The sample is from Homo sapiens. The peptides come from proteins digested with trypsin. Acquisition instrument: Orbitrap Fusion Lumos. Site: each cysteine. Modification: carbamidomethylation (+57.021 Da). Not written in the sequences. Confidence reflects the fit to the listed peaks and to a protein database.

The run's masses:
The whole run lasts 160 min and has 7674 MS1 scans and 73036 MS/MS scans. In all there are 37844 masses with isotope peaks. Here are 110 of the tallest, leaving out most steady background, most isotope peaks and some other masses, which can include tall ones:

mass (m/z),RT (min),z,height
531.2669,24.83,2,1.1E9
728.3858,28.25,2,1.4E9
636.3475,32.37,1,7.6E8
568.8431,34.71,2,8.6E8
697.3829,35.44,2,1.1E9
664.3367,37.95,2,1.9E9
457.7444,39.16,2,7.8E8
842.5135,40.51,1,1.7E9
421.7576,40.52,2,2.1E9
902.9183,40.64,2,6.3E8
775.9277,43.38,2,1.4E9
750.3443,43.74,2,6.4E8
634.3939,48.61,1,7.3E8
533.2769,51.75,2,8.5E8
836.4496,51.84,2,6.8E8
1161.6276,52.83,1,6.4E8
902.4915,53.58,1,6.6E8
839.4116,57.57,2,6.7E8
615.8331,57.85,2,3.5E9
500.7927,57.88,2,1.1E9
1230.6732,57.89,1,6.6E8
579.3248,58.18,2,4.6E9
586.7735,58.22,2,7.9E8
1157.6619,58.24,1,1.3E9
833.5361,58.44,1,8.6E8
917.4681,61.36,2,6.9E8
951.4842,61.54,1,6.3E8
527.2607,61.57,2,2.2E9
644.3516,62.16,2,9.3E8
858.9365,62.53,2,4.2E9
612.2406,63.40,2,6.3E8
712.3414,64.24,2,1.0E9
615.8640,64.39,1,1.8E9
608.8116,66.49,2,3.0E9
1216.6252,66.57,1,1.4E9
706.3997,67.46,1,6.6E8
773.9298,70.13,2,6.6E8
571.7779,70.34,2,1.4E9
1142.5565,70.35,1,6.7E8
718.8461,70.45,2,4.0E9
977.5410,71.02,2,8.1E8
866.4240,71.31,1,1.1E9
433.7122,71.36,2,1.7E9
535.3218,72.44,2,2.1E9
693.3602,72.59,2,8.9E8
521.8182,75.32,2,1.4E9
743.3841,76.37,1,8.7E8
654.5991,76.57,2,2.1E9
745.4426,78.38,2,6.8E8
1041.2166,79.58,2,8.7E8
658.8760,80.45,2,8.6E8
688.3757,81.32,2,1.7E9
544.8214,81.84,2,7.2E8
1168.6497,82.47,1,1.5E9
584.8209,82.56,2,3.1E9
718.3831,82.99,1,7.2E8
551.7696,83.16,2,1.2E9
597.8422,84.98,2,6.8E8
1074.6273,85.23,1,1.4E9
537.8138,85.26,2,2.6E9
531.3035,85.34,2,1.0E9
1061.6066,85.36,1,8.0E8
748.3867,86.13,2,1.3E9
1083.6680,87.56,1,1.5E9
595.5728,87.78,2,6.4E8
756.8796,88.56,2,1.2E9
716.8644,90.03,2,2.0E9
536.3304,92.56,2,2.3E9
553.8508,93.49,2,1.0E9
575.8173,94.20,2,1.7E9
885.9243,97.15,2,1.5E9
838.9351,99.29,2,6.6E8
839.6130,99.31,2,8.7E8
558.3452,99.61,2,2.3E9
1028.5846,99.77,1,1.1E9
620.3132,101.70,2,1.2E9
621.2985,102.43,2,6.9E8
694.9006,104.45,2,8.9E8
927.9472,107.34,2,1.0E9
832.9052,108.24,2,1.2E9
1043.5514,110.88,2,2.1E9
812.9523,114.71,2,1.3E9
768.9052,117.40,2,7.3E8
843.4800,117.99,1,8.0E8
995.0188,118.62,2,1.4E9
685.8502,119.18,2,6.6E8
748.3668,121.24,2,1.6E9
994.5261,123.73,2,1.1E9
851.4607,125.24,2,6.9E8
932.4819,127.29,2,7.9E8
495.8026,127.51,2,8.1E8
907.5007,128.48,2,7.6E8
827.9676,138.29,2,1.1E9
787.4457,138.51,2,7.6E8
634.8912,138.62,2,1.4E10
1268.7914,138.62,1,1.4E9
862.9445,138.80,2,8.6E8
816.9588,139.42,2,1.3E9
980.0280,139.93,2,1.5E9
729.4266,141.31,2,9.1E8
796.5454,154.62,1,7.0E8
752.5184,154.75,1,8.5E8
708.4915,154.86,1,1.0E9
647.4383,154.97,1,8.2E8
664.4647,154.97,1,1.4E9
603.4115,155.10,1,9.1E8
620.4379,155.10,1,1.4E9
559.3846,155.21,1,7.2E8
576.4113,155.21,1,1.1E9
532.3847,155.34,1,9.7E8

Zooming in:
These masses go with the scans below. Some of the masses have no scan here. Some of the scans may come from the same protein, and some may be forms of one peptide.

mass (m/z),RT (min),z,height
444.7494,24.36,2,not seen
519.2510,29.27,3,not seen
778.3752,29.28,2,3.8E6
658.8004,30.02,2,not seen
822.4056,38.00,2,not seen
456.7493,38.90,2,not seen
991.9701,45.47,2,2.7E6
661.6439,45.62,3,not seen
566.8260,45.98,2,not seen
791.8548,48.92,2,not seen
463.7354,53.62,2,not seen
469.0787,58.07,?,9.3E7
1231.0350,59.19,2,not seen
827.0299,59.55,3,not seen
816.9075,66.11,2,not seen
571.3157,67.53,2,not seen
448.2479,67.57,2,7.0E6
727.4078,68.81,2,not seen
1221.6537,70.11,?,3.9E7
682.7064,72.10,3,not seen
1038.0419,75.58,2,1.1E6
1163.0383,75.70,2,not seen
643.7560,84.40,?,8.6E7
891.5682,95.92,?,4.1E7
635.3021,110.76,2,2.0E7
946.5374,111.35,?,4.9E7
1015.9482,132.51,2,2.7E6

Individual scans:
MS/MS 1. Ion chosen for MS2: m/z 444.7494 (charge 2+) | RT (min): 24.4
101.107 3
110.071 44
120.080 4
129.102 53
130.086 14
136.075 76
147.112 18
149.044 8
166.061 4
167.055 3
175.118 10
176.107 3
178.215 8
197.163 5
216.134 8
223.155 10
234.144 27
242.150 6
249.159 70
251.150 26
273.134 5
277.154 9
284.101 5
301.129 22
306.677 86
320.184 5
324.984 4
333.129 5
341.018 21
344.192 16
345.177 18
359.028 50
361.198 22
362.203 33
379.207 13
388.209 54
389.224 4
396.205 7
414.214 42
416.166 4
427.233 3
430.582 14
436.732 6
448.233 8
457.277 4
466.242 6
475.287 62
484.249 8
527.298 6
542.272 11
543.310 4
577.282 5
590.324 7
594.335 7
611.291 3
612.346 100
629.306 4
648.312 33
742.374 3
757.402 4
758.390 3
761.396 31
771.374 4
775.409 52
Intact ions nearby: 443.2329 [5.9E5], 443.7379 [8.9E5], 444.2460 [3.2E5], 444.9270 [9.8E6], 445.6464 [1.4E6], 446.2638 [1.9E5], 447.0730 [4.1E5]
Peaks accounted for: y1 +K (147.112), y2 +S (234.144), y3 +Q (362.203), y4 +L (475.287), y5 +H (612.346), y5^2 (306.677), y6 +Y (775.409), y6^2 (388.209), b2 +IY (277.154), b3 +H (414.214), b4 +L (527.298), y1-18 (129.102), y1-17 (130.086), y2-18 (216.134), y3-18 (344.192), y3-17 (345.177), y4-18 (457.277), y5-18 (594.335), y6-18 (757.402), y6-17 (758.390), y6-18^2 (379.207), b3-18 (396.205), a2 (249.159), internal-HL-28 (223.155), internal-LQ (242.150), internal-HL (251.150), internal-YH-28 (273.134), internal-YH (301.129), internal-HLQS (466.242), internal-YHLQ (542.272), imm K (101.107), imm H (110.071), imm Y (136.075)
Peptide candidates:
1. IYHLQSK, 99%

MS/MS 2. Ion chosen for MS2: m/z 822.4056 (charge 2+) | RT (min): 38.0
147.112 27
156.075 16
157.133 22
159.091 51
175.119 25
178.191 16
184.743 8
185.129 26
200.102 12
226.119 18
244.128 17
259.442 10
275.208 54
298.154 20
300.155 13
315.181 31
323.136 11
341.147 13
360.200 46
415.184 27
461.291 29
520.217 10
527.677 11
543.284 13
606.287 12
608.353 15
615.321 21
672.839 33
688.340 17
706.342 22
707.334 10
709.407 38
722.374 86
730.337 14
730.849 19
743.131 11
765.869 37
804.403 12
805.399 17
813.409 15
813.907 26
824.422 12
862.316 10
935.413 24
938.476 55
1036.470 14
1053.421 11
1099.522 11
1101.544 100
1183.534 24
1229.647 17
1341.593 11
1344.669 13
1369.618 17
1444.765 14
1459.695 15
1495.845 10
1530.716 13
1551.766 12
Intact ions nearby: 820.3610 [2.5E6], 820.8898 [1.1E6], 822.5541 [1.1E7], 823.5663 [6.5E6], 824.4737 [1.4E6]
Peaks accounted for: y1 +K (147.112), y2 +K (275.208), y10 (1229.647), y10^2 (615.321), y11 +D (1344.669), y11^2 (672.839), y12 +D (1459.695), y12^2 (730.337), b2 +AI (185.129), b3 +D (300.155), b4 +D (415.184), b12 (1369.618), a2 (157.133), precursor-18^2 (813.409), precursor-17^2 (813.907)
Peptide candidates:
1. AIDDNQEM[+15.9949]PPNKKK, 90%

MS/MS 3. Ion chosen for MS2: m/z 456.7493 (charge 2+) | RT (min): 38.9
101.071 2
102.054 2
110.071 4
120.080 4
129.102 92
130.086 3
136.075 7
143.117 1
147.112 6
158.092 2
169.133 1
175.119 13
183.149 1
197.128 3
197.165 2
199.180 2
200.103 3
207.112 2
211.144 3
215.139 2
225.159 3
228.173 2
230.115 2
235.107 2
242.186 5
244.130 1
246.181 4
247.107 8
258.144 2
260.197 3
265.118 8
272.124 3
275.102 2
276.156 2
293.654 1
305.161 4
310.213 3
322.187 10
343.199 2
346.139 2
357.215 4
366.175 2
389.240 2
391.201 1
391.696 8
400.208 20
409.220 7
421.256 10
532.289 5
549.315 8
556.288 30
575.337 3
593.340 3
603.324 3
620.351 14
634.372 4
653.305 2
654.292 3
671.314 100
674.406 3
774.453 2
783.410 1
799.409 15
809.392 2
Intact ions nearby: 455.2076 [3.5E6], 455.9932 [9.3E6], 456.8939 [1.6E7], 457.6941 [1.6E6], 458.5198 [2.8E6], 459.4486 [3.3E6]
Peaks accounted for: y1 +R (175.119), y2 +F (322.187), y3 +S (409.220), y4 +F (556.288), y5 +D (671.314), y6 +K (799.409), y6^2 (400.208), b2 +LK (242.186), b3 +D (357.215), y1-17 (158.092), y2-17 (305.161), y5-18 (653.305), y5-17 (654.292), y6-17^2 (391.696), b2-17 (225.159), b4-17^2 (244.130), internal-FS-28 (207.112), internal-FS (235.107), imm F (120.080)
Peptide candidates:
1. LKDFSFR, 99%
Likely also present: VKVEHVVSVLEK/3 at m/z 455.94, with y1 (147.112), y2 (276.156), y3 (389.240), y5 (575.337), b5 (593.340), y6 (674.406)

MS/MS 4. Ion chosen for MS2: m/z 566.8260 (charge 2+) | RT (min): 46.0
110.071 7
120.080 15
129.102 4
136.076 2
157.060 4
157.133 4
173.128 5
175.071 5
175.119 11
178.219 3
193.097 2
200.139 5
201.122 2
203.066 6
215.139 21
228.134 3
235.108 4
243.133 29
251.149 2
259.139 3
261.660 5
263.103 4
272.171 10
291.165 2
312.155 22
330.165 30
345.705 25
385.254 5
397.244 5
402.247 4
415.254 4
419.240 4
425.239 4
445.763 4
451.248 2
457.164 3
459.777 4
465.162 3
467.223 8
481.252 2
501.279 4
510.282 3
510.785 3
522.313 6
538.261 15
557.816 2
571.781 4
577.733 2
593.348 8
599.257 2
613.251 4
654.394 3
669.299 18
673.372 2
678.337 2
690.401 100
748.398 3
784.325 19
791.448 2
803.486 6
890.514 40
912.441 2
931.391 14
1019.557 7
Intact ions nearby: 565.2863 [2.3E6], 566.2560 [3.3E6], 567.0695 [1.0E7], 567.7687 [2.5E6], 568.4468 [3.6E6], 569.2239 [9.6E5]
Peaks accounted for: y1 +R (175.119), y2 +P (272.171), y3 +L (385.254), y4 +H (522.313), y5 +A (593.348), y6 +P (690.401), y6^2 (345.705), y7 +L (803.486), y7^2 (402.247), y8 +S (890.514), y8^2 (445.763), y9 +E (1019.557), y9^2 (510.282), b2 +LE (243.133), b3 +S (330.165), b7 (748.398), y6-17 (673.372), y9-18^2 (501.279), b3-18 (312.155), b4-18 (425.239), a2 (215.139), precursor-18^2 (557.816), internal-SL-28 (173.128), internal-SL (201.122), internal-HL (251.149), internal-LPAH (419.240), imm H (110.071), y9^2+i (510.785)
Peptide candidates:
1. LESLPAHLPR, 99%

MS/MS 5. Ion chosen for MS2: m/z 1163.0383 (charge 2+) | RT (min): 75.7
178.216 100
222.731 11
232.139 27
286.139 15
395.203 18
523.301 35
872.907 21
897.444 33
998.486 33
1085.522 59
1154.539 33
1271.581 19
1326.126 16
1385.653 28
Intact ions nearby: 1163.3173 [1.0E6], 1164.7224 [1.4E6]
Peaks accounted for: y2 +GR (232.139), y3 +Y (395.203), y4 +K (523.301), y8 (897.444), y9 +T (998.486), y10 +S (1085.522), y11 +W (1271.581), y12 +N (1385.653), y16^2 (872.907), precursor-17^2 (1154.539), internal-LGD (286.139)
Peptide candidates:
1. [-17.0265]-QALLGDSGSQNWSTGTTDKYGR, 90%

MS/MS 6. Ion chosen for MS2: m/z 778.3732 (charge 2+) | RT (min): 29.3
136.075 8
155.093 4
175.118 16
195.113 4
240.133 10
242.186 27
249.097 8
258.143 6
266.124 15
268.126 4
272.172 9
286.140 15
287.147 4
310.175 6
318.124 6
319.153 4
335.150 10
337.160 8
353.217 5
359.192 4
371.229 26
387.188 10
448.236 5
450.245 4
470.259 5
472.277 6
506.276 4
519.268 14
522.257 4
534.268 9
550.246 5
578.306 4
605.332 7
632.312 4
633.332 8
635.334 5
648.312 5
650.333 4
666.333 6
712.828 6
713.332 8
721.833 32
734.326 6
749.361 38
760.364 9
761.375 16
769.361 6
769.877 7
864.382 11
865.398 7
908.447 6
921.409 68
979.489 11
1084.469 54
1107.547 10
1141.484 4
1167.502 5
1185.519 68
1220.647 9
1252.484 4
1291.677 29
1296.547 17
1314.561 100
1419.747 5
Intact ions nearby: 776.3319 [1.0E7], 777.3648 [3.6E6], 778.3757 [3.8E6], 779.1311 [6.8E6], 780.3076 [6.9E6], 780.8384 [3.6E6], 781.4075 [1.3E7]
Peaks accounted for: y1 +R (175.118), y2 +C (335.150), y3 +I (448.236), y4 +A (519.268), y5 +E (648.312), y6 +T (749.361), y7 +D (864.382), y8 +G (921.409), y9 +Y (1084.469), y10 +T (1185.519), y11 +E (1314.561), y12^2 +K (721.833), b2 +IK (242.186), b3 +E (371.229), b4 +T (472.277), b5 +Y (635.334), y2-17 (318.124), y10-18 (1167.502), y11-18 (1296.547), y12-18^2 (712.828), b3-18 (353.217), precursor-18^2 (769.361), internal-KE-18 (240.133), internal-KE (258.143), internal-KET (359.192), internal-KETY (522.257), imm Y (136.075), y12-18^2+i (713.332)
Peptide candidates:
1. IKETYGDTEAICR, 99%

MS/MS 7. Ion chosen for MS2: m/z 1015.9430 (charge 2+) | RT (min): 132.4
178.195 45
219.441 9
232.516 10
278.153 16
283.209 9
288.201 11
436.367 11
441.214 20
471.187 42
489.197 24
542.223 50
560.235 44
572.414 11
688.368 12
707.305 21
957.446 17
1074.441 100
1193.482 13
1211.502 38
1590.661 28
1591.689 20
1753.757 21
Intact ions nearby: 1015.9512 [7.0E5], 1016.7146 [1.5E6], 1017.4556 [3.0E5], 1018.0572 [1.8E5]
Peaks accounted for: y2 +MK (278.153), y3 +Y (441.214), y8 (1074.441), y9 +H (1211.502), b4 (489.197), b5 +A (560.235), b6 +F (707.305), b8 +LH (957.446), b13 (1590.661), b14 +Y (1753.757), y9-18 (1193.482), b4-18 (471.187), b5-18 (542.223)
Peptide candidates:
1. [-18.0106]-EEFTAFLHPEEYDYMK, 40%

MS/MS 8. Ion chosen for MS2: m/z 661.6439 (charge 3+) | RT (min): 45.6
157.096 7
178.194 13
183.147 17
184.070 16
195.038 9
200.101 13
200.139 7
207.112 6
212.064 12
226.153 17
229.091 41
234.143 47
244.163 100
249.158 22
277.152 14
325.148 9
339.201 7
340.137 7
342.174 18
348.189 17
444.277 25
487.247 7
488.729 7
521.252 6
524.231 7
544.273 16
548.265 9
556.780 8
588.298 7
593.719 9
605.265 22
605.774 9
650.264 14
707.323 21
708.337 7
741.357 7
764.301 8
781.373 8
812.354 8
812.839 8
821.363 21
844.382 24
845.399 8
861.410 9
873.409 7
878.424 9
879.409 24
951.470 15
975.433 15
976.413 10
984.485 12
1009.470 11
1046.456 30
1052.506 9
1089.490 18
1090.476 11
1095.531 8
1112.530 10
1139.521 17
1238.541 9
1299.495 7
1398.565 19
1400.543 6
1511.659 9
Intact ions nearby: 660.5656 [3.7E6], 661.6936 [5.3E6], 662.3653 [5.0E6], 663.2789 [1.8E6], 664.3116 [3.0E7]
Peaks accounted for: y2 +PK (244.163), y12^2 (741.357), b2 +NN (229.091), b3 +I (342.174), b11 (1398.565), b12^2 +E (764.301), y2-18 (226.153), b2-17 (212.064), b3-17 (325.148)
Peptide candidates:
1. NNICFMSHHQEELVPK, 90%
Likely also present: IYAMHWATDSK/2 at m/z 661.81, with y2 (234.143), b2 (277.152), b3 (348.189), y5 (521.252), y7 (844.382), y8 (975.433), y9 (1046.456)

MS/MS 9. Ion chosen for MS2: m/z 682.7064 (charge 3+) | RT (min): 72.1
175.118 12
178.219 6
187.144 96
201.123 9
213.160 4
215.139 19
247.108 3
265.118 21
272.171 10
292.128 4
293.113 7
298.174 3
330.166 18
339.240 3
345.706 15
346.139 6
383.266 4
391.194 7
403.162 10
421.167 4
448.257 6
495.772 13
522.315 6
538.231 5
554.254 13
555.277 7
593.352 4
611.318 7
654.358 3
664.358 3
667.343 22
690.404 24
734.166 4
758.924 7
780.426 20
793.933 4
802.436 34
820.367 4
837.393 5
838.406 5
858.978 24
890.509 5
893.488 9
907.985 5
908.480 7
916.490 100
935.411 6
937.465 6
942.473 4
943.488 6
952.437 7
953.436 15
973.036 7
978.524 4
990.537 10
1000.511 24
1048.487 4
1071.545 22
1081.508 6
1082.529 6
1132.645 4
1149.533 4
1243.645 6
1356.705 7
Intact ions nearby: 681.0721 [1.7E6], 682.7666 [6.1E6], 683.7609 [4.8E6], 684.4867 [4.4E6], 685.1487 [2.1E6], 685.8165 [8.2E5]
Relative to scan 4, this peptide measures about 913.46 Da heavier. The peaks in common include scan 4's y1, y2, y4, y5, y6 and y6^2. Shifted by that mass, divided by the ion's charge: scan 4's y7^2 to 858.978 (y15^2 here).
Peaks accounted for: y1 +R (175.118), y2 +P (272.171), y4 +HL (522.315), y5 +A (593.352), y6 +P (690.404), y6^2 (345.706), y10 (1132.645), y13^2 +NNR (758.924), y14^2 +S (802.436), y15^2 +I (858.978), y16^2 +D (916.490), y17^2 +L (973.036), b2 +TL (215.139), b3 +D (330.166), b12 (1356.705), y16-17^2 (907.985), a2 (187.144), internal-IS (201.123), internal-SLP (298.174), y16-17^2+i (908.480)
Peptide candidates:
1. TLDISNNRLESLPAHLPR, 99%

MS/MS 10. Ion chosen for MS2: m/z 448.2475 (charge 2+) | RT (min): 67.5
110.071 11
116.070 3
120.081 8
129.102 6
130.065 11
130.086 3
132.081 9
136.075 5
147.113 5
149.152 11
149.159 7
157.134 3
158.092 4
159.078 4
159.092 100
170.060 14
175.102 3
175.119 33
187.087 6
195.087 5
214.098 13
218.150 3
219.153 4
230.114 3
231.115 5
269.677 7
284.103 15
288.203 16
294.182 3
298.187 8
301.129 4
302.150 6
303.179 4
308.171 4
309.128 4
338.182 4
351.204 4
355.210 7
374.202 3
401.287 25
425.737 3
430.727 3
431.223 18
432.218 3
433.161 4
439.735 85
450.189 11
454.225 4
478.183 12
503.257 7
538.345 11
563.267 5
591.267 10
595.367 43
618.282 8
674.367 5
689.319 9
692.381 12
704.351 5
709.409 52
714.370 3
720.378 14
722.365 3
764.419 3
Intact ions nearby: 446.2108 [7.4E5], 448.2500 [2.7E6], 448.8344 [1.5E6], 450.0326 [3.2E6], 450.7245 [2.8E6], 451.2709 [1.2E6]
Peaks accounted for: y1 +R (175.119), y2 +L (288.203), y3 +L (401.287), y4 +H (538.345), y4^2 (269.677), y5 +G (595.367), y5^2 (298.187), y6 +N (709.409), y6^2 (355.210), b2 +WN (301.129), y1-17 (158.092), y6-17 (692.381), b2-17 (284.103), b4-17 (478.183), b5-17 (591.267), b6-17 (704.351), precursor-17^2 (439.735), internal-GH (195.087), internal-GHL (308.171), internal-NGH (309.128), imm H (110.071), imm W (159.092)
Peptide candidates:
1. WNGHLLR, 99%

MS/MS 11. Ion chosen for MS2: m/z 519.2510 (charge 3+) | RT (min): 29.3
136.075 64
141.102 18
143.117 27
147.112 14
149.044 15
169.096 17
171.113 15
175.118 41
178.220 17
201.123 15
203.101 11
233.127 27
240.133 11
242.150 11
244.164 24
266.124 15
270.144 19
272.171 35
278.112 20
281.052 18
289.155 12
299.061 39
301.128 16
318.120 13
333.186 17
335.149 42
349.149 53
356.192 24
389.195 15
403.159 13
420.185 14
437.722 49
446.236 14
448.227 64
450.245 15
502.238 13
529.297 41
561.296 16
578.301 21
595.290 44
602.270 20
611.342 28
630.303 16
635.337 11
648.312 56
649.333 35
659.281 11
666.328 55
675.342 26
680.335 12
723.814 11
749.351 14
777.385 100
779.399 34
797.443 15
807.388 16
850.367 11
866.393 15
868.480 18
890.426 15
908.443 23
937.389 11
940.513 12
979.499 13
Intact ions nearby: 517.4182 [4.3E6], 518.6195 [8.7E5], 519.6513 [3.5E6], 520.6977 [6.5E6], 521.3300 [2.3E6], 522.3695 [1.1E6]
Same neutral mass as scan 6, at another charge and at about the same time. The peaks in common include that scan's b5, y1, y2, y3, y5 and y6.
Peaks accounted for: y1 +R (175.118), y2 +C (335.149), y3 +I (448.227), y5 +EA (648.312), y6 +T (749.351), b5 (635.337), b7 +GD (807.388), b8 +T (908.443), y2-17 (318.120), y4-17 (502.238), y5-18 (630.303), b6-17 (675.342), b8-18 (890.426), imm Y (136.075)
Peptide candidates:
1. IKETYGDTEAICR, 99%
Likely also present: HQALQAEIAGHEPR/3 at m/z 519.60, with b2 (266.124), y2 (272.171), b4 (450.245), b5 (578.301), y5 (595.290), y6 (666.328), y9 (979.499)

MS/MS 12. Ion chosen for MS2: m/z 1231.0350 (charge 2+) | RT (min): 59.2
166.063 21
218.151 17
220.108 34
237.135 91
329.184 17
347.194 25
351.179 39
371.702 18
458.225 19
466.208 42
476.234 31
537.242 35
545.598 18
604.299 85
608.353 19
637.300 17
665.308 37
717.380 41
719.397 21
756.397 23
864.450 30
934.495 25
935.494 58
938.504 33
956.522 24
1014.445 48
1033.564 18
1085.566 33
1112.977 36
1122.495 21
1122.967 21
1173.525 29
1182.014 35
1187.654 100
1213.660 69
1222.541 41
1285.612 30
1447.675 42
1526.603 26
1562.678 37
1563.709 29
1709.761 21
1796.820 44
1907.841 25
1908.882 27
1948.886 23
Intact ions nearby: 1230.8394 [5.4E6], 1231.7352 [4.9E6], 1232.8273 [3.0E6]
Peaks accounted for: y2 +AK (218.151), y3 +E (347.194), y4 +E (476.234), y6 +GA (604.299), y7 +L (717.380), y8 +F (864.450), y9 +A (935.494), y13 (1447.675), y14 +D (1562.678), y15 +F (1709.761), y20^2 (1112.977), b2 +VH (237.135), b3 +N (351.179), b4 +D (466.208), b5 +A (537.242), b6 +Q (665.308), b9 +SFD (1014.445), b13 (1526.603), y3-18 (329.184), y4-18 (458.225), y17-17 (1907.841), precursor-17^2 (1222.541)
Peptide candidates:
1. VHNDAQSFDYD[-18.0106]HDAFLGAEEAK, 45%
2. VHNDAQSFDYDHD[-18.0106]AFLGAEEAK, 45%
The doubt is over which residue is modified.

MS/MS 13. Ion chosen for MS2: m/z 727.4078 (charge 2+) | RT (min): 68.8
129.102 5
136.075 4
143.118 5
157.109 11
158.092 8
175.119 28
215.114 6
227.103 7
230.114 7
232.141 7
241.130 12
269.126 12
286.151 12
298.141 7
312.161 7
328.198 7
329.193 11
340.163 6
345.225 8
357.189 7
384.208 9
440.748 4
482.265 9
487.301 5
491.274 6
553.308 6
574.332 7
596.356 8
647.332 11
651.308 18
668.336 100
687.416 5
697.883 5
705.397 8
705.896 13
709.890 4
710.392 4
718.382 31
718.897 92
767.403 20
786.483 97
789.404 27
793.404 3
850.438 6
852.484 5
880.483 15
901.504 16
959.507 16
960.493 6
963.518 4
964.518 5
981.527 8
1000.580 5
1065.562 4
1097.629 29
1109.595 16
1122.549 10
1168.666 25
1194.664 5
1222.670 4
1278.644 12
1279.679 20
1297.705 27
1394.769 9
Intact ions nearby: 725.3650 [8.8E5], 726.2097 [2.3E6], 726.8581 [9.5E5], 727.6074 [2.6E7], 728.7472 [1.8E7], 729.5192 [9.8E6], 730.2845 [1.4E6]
Peaks accounted for: y1 +R (175.119), y2 +G (232.141), y3 +I (345.225), y5 +TQ (574.332), y6 +L (687.416), y7 +V (786.483), y8 +D (901.504), y9 +V (1000.580), y10 +P (1097.629), y11 +A (1168.666), y12 +E (1297.705), b2 +RE (286.151), b3 +A (357.189), b5 +PV (553.308), b6 +D (668.336), b7 +V (767.403), b7^2 (384.208), b8 +L (880.483), b8^2 (440.748), b9 +T (981.527), b9^2 (491.274), b10 +Q (1109.595), b11 +I (1222.670), y1-18 (157.109), y1-17 (158.092), y2-17 (215.114), y3-17 (328.198), b2-17 (269.126), b3-17 (340.163), b6-17 (651.308), b9-18 (963.518), b9-17 (964.518), b9-18^2 (482.265), a3 (329.193), precursor-17^2 (718.897), internal-TQ (230.114), internal-EAP (298.141)
Peptide candidates:
1. REAPVDVLTQIGR, 99%

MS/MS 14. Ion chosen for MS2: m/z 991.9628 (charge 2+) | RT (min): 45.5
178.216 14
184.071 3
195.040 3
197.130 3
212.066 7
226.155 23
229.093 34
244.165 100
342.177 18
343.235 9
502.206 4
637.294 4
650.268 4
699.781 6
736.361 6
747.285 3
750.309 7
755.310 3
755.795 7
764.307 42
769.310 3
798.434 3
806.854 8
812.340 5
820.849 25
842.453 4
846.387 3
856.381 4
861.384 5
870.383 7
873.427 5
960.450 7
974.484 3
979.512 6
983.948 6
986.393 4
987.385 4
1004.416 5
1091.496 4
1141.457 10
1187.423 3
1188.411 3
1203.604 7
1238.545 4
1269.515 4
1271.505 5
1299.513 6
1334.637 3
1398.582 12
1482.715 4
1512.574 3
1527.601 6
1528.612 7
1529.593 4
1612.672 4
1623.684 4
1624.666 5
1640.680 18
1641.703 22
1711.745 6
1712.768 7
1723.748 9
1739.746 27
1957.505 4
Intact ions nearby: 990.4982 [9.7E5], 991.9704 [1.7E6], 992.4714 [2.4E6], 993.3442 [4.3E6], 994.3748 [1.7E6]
Same neutral mass as scan 8, at another charge and at about the same time. The peaks in common include scan 8's b2, b3, b11, b12^2 and y2.
Peaks accounted for: y2 +PK (244.165), y3 +V (343.235), y7 (842.453), y8 +H (979.512), y10 +SH (1203.604), y11 +M (1334.637), b2 +NN (229.093), b3 +I (342.177), b4 +C (502.206), b8 (1004.416), b9 +H (1141.457), b10 +Q (1269.515), b11 +E (1398.582), b11^2 (699.781), b12 +E (1527.601), b12^2 (764.307), b13 +L (1640.680), b13^2 (820.849), b14 +V (1739.746), b14^2 (870.383), y2-18 (226.155), b2-17 (212.066), b8-18 (986.393), b8-17 (987.385), b12-18^2 (755.310), b12-17^2 (755.795), b13-17 (1623.684), b13-17^2 (812.340), b14-18^2 (861.384), internal-VP (197.130), b12+i (1528.612)
Peptide candidates:
1. NNICFMSHHQEELVPK, 99%

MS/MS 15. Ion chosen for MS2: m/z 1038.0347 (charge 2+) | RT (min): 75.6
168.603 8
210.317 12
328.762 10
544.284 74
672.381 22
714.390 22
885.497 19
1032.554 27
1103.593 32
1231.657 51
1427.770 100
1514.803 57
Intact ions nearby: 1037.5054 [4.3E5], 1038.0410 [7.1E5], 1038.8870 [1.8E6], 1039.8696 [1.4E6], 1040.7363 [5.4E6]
Peaks accounted for: y5 (544.284), y6 +K (672.381), y8 +NV (885.497), y9 +F (1032.554), y10 +A (1103.593), y12 +GA (1231.657), y14 +PV (1427.770), y14^2 (714.390), y15 +S (1514.803)
Peptide candidates:
1. VSTSWSPVGAAFNVKPQGSR, 90%

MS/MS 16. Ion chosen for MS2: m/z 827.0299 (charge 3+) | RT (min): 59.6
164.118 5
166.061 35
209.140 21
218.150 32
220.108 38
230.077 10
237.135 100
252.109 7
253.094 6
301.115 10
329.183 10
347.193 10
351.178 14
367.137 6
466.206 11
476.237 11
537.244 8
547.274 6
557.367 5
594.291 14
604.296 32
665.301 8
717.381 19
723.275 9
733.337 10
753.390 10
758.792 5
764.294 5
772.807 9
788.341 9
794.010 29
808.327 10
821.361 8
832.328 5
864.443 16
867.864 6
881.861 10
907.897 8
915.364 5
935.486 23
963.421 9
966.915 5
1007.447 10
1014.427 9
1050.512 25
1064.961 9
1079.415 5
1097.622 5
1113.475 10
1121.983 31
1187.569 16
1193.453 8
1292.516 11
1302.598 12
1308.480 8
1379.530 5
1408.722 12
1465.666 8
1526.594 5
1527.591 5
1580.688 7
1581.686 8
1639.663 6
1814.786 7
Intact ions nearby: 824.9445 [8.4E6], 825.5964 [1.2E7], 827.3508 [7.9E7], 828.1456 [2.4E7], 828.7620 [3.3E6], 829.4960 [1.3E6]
Peaks accounted for: y2 +AK (218.150), y3 +E (347.193), y4 +E (476.237), y5 +A (547.274), y6 +G (604.296), y7 +L (717.381), y8 +F (864.443), y9 +A (935.486), y10 +D (1050.512), y11 +H (1187.569), y11^2 (594.291), y12 +D (1302.598), y13 +Y (1465.666), y13^2 (733.337), y14 +D (1580.688), y16 +SF (1814.786), y16^2 (907.897), y18^2 +AQ (1007.447), y19^2 +D (1064.961), y20^2 +N (1121.983), y21^3 +H (794.010), b2 +VH (237.135), b3 +N (351.178), b4 +D (466.206), b5 +A (537.244), b6 +Q (665.301), b9 +SFD (1014.427), b11 +YD (1292.516), b13^2 +HD (772.807), b14^2 +A (808.327), b15^2 +F (881.861), b17^2 +LG (966.915), y3-18 (329.183), y17-17^2 (963.421), y20-17^2 (1113.475), b13-18 (1526.594), b13-17 (1527.591), b13-17^2 (764.294), a2 (209.140), precursor-17^3 (821.361), internal-ND (230.077), internal-HN (252.109), internal-DH (253.094), internal-NDA (301.115), internal-HND (367.137), y14+i (1581.686)
Peptide candidates:
1. VHNDAQSFDYDHDAFLGAEEAK, 99%

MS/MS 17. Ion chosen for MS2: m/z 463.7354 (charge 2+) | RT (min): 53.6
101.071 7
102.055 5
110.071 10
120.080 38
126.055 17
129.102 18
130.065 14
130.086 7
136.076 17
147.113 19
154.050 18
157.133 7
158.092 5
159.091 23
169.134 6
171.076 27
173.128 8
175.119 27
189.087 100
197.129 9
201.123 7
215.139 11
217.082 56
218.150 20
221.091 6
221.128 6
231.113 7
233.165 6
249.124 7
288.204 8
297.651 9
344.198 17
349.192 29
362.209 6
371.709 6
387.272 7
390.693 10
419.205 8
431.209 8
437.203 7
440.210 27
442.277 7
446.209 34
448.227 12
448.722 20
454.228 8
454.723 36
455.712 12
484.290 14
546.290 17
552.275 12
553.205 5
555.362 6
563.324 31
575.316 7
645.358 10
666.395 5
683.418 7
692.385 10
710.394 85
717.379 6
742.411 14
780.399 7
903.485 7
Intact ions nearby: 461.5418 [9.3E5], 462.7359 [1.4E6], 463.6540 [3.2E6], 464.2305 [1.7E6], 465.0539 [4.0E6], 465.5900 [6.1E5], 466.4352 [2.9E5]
Peaks accounted for: y1 +K (147.113), y2 +A (218.150), y3 +M (349.192), y5 +TL (563.324), y6 +F (710.394), b2 +SE (217.082), y1-18 (129.102), y1-17 (130.086), y2-17 (201.123), y5-17 (546.290), y6-18 (692.385), a2 (189.087), internal-TL-18 (197.129), internal-TL (215.139), internal-FT-28 (221.128), internal-FT-18 (231.113), internal-FT (249.124), internal-FTL-18 (344.198), internal-FTL (362.209), imm E (102.055), imm F (120.080)
Peptide candidates:
1. SEFTLMAK, 99%

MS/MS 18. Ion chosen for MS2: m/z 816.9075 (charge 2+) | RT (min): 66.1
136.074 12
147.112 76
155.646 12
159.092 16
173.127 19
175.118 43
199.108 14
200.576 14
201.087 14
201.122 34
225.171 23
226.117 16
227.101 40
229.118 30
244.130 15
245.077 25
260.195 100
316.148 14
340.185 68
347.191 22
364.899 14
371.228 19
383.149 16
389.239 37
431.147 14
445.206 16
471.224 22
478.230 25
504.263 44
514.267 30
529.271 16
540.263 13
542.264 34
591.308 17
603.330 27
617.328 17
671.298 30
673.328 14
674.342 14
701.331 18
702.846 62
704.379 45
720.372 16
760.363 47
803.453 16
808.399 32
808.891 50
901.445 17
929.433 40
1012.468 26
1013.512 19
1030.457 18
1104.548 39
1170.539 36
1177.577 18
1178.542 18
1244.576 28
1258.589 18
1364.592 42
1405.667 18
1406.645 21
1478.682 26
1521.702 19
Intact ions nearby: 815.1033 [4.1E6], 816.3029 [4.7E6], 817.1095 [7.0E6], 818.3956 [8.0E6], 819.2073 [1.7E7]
Peaks accounted for: y1 +K (147.112), y2 +L (260.195), y3 +E (389.239), y4 +D (504.263), y5 +V (603.330), y6 +T (704.379), y7 +V (803.453), y10 +D[-18.0106]GF (1104.548), y12^2 +DK (674.342), y13^2 +G (702.846), y14^2 +D (760.363), b2 +ID (229.118), b9 (929.433), b12 +TVD (1244.576), y3-18 (371.228), b4-18 (383.149), b10-18 (1012.468), a2 (201.122), precursor-17^2 (808.399), internal-KD[-18.0106] (226.117), internal-DK (244.130), internal-DE (245.077), internal-TVD (316.148)
Peptide candidates:
1. IDGDKD[-18.0106]GFVTVDELK, 80%

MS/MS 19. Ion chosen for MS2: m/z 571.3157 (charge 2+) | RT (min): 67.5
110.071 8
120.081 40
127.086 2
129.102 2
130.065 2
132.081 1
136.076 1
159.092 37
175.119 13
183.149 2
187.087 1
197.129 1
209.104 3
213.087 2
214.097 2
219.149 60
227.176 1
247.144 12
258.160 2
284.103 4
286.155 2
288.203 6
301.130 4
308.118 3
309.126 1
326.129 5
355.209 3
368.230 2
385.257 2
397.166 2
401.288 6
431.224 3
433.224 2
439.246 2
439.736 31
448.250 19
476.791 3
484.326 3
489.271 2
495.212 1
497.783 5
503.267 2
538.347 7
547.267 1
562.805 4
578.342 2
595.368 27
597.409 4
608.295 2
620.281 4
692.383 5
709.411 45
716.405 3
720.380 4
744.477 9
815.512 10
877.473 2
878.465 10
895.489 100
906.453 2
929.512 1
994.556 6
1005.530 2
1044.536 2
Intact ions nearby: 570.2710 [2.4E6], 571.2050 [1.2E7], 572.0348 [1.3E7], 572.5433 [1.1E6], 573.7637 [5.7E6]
Compared with scan 10, this peptide measures about 246.14 Da heavier. The peaks in common include scan 10's y1, y2, y3, y4, y5, y6 and y6^2. Shifted by that mass: scan 10's b2 to 547.267 (b4 here).
Peaks accounted for: y1 +R (175.119), y2 +L (288.203), y3 +L (401.288), y4 +H (538.347), y5 +G (595.368), y6 +N (709.411), y6^2 (355.209), y7 +W (895.489), y7^2 (448.250), y8 +V (994.556), y8^2 (497.783), b2 +FV (247.144), b3 +W (433.224), b4 +N (547.267), y5-17 (578.342), y6-17 (692.383), y7-17 (878.465), y7-17^2 (439.736), y8-17^2 (489.271), a2 (219.149), precursor-17^2 (562.805), internal-LL (227.176), internal-VW-28 (258.160), internal-VW (286.155), internal-WN (301.130), internal-WNGH (495.212), imm H (110.071), imm F (120.081), imm W (159.092)
Peptide candidates:
1. FVWNGHLLR, 99%

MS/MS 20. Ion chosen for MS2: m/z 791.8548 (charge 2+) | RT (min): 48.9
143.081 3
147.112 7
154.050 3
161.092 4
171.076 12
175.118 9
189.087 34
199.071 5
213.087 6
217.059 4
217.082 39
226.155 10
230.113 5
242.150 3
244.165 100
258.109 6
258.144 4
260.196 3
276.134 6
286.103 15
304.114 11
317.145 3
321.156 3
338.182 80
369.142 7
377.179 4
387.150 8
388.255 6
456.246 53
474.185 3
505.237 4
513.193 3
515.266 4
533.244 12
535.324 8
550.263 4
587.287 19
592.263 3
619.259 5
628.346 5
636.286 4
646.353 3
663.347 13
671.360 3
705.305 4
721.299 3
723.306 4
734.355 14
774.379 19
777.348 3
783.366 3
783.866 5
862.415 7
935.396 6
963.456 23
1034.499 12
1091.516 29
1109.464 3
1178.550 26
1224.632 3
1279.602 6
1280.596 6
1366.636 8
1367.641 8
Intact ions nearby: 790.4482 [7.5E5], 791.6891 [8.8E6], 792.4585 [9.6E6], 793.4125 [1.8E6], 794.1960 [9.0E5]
Peaks accounted for: y1 +K (147.112), y2 +P (244.165), y4 +PD (456.246), y5 +M (587.287), y6 +F (734.355), y7 +Q (862.415), y8 +T (963.456), y9 +A (1034.499), y10 +G (1091.516), y11 +S (1178.550), y12 +T (1279.602), y13 +S (1366.636), b2 +SE (217.082), b3 +S (304.114), b8 (721.299), y2-18 (226.155), b2-18 (199.071), b3-18 (286.103), b4-18 (387.150), b5-18 (474.185), b11-18 (1109.464), a2 (189.087), internal-PD (213.087), internal-TQ (230.113), internal-QF (276.134), internal-TSGA (317.145), internal-TQF (377.179), y12+i (1280.596), y13+i (1367.641)
Peptide candidates:
1. SESTSGATQFMPDPK, 99%

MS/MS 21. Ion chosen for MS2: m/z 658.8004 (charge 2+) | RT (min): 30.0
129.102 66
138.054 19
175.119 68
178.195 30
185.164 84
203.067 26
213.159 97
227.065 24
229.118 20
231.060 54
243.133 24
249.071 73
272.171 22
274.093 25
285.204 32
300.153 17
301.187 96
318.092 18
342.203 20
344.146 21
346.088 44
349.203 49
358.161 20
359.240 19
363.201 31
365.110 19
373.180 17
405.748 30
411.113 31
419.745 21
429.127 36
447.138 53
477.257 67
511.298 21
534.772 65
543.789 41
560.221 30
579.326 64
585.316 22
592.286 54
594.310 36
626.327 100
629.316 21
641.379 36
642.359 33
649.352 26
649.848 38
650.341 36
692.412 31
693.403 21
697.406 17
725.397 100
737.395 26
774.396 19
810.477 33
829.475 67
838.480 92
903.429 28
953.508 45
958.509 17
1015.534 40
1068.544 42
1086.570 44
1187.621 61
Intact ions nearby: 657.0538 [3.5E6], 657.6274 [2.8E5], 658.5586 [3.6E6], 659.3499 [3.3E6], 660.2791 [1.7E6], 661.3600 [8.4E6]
Peaks accounted for: none
Peptide candidates: unassigned
Seems to contain ions of: KTAGEHLGVTFR/2 at m/z 658.36, with y1 (175.119), b3 (301.187), y5 (579.326), y6 (692.412), b7 (737.395), y8 (958.509), y9 (1015.534), y10 (1086.570), y11 (1187.621)

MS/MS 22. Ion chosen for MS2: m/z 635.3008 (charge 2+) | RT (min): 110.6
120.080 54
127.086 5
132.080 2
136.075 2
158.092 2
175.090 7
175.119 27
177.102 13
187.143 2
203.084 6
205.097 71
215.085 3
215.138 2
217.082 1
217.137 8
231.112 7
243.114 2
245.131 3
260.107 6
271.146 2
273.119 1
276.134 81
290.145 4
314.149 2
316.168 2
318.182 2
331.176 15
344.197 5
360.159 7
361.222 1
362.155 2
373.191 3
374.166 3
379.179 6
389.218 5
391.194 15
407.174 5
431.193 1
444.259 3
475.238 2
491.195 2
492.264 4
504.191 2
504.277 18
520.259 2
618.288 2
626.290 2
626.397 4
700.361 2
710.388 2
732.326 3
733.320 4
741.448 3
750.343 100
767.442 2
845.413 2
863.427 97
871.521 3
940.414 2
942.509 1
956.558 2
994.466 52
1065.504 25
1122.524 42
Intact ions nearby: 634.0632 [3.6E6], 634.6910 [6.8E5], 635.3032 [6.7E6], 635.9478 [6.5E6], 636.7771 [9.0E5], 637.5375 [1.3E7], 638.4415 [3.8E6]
Peaks accounted for: y1 +R (175.119), y2 +D (290.145), y3 +T (391.194), y4 +L (504.277), y6 +DM (750.343), y7 +L (863.427), y8 +M (994.466), y9 +A (1065.504), y10 +G (1122.524), b2 +FG (205.097), b3 +A (276.134), b4 +M (407.174), b5 +L (520.259), y1-17 (158.092), y2-17 (273.119), y3-17 (374.166), y5-17 (618.288), y6-18 (732.326), y6-17 (733.320), y7-18 (845.413), a2 (177.102), a4 (379.179), a5 (492.264), precursor-18^2 (626.290), internal-AM-28 (175.090), internal-LT-28 (187.143), internal-AM (203.084), internal-LT (215.138), internal-TD (217.082), internal-ML-28 (217.137), internal-ML (245.131), internal-GAM (260.107), internal-AML (316.168), internal-MLD (360.159), internal-GAML (373.191), internal-AMLD (431.193), internal-MLDM (491.195), imm F (120.080)
Peptide candidates:
1. FGAMLDMLTDR, 99%

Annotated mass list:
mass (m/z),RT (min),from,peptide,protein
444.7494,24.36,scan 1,IYHLQSK,PITPNA
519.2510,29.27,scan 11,IKETYGDTEAICR,ATP2B2
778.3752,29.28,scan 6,IKETYGDTEAICR,ATP2B2
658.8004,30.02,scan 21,unknown,-
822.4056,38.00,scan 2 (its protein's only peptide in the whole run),AIDDNQEM[+15.9949]PPNKKK,THOC2 (rests on one peptide)
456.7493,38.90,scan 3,LKDFSFR,ACP2
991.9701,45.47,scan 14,NNICFMSHHQEELVPK,SLC2A12
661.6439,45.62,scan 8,NNICFMSHHQEELVPK,SLC2A12
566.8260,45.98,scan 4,LESLPAHLPR,OMG
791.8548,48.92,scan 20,SESTSGATQFMPDPK,APOOL
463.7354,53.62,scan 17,SEFTLMAK,STX5
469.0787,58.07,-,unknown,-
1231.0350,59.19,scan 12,VHNDAQSFDYD[-18.0106]HDAFLGAEEAK (site uncertain),CALU
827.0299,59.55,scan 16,VHNDAQSFDYDHDAFLGAEEAK,CALU
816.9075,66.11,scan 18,IDGDKD[-18.0106]GFVTVDELK (uncertain),"CALU, if the peptide is right"
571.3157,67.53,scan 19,FVWNGHLLR,SACM1L
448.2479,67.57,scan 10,WNGHLLR,SACM1L
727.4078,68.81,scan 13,REAPVDVLTQIGR,TMEM109
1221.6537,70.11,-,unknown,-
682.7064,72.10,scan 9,TLDISNNRLESLPAHLPR,OMG
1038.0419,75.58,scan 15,VSTSWSPVGAAFNVKPQGSR,MIPEP
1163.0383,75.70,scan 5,[-17.0265]-QALLGDSGSQNWSTGTTDKYGR,STX6
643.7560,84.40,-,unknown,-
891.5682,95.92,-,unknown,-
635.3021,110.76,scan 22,FGAMLDMLTDR,CDIPT
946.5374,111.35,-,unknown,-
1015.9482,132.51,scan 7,[-18.0106]-EEFTAFLHPEEYDYMK (only a guess),"CALU, if the peptide is right"

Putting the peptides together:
- Scans 4 and 9: 2 peptides of Oligodendrocyte-myelin glycoprotein (OMG, P23515). These scans cover residues 82-99 of its 440 residues.
- Scans 10 and 19: 2 peptides of Phosphatidylinositol-3-phosphatase SAC1 (SACM1L, Q9NTJ5). These scans cover residues 166-174 of its 587 residues.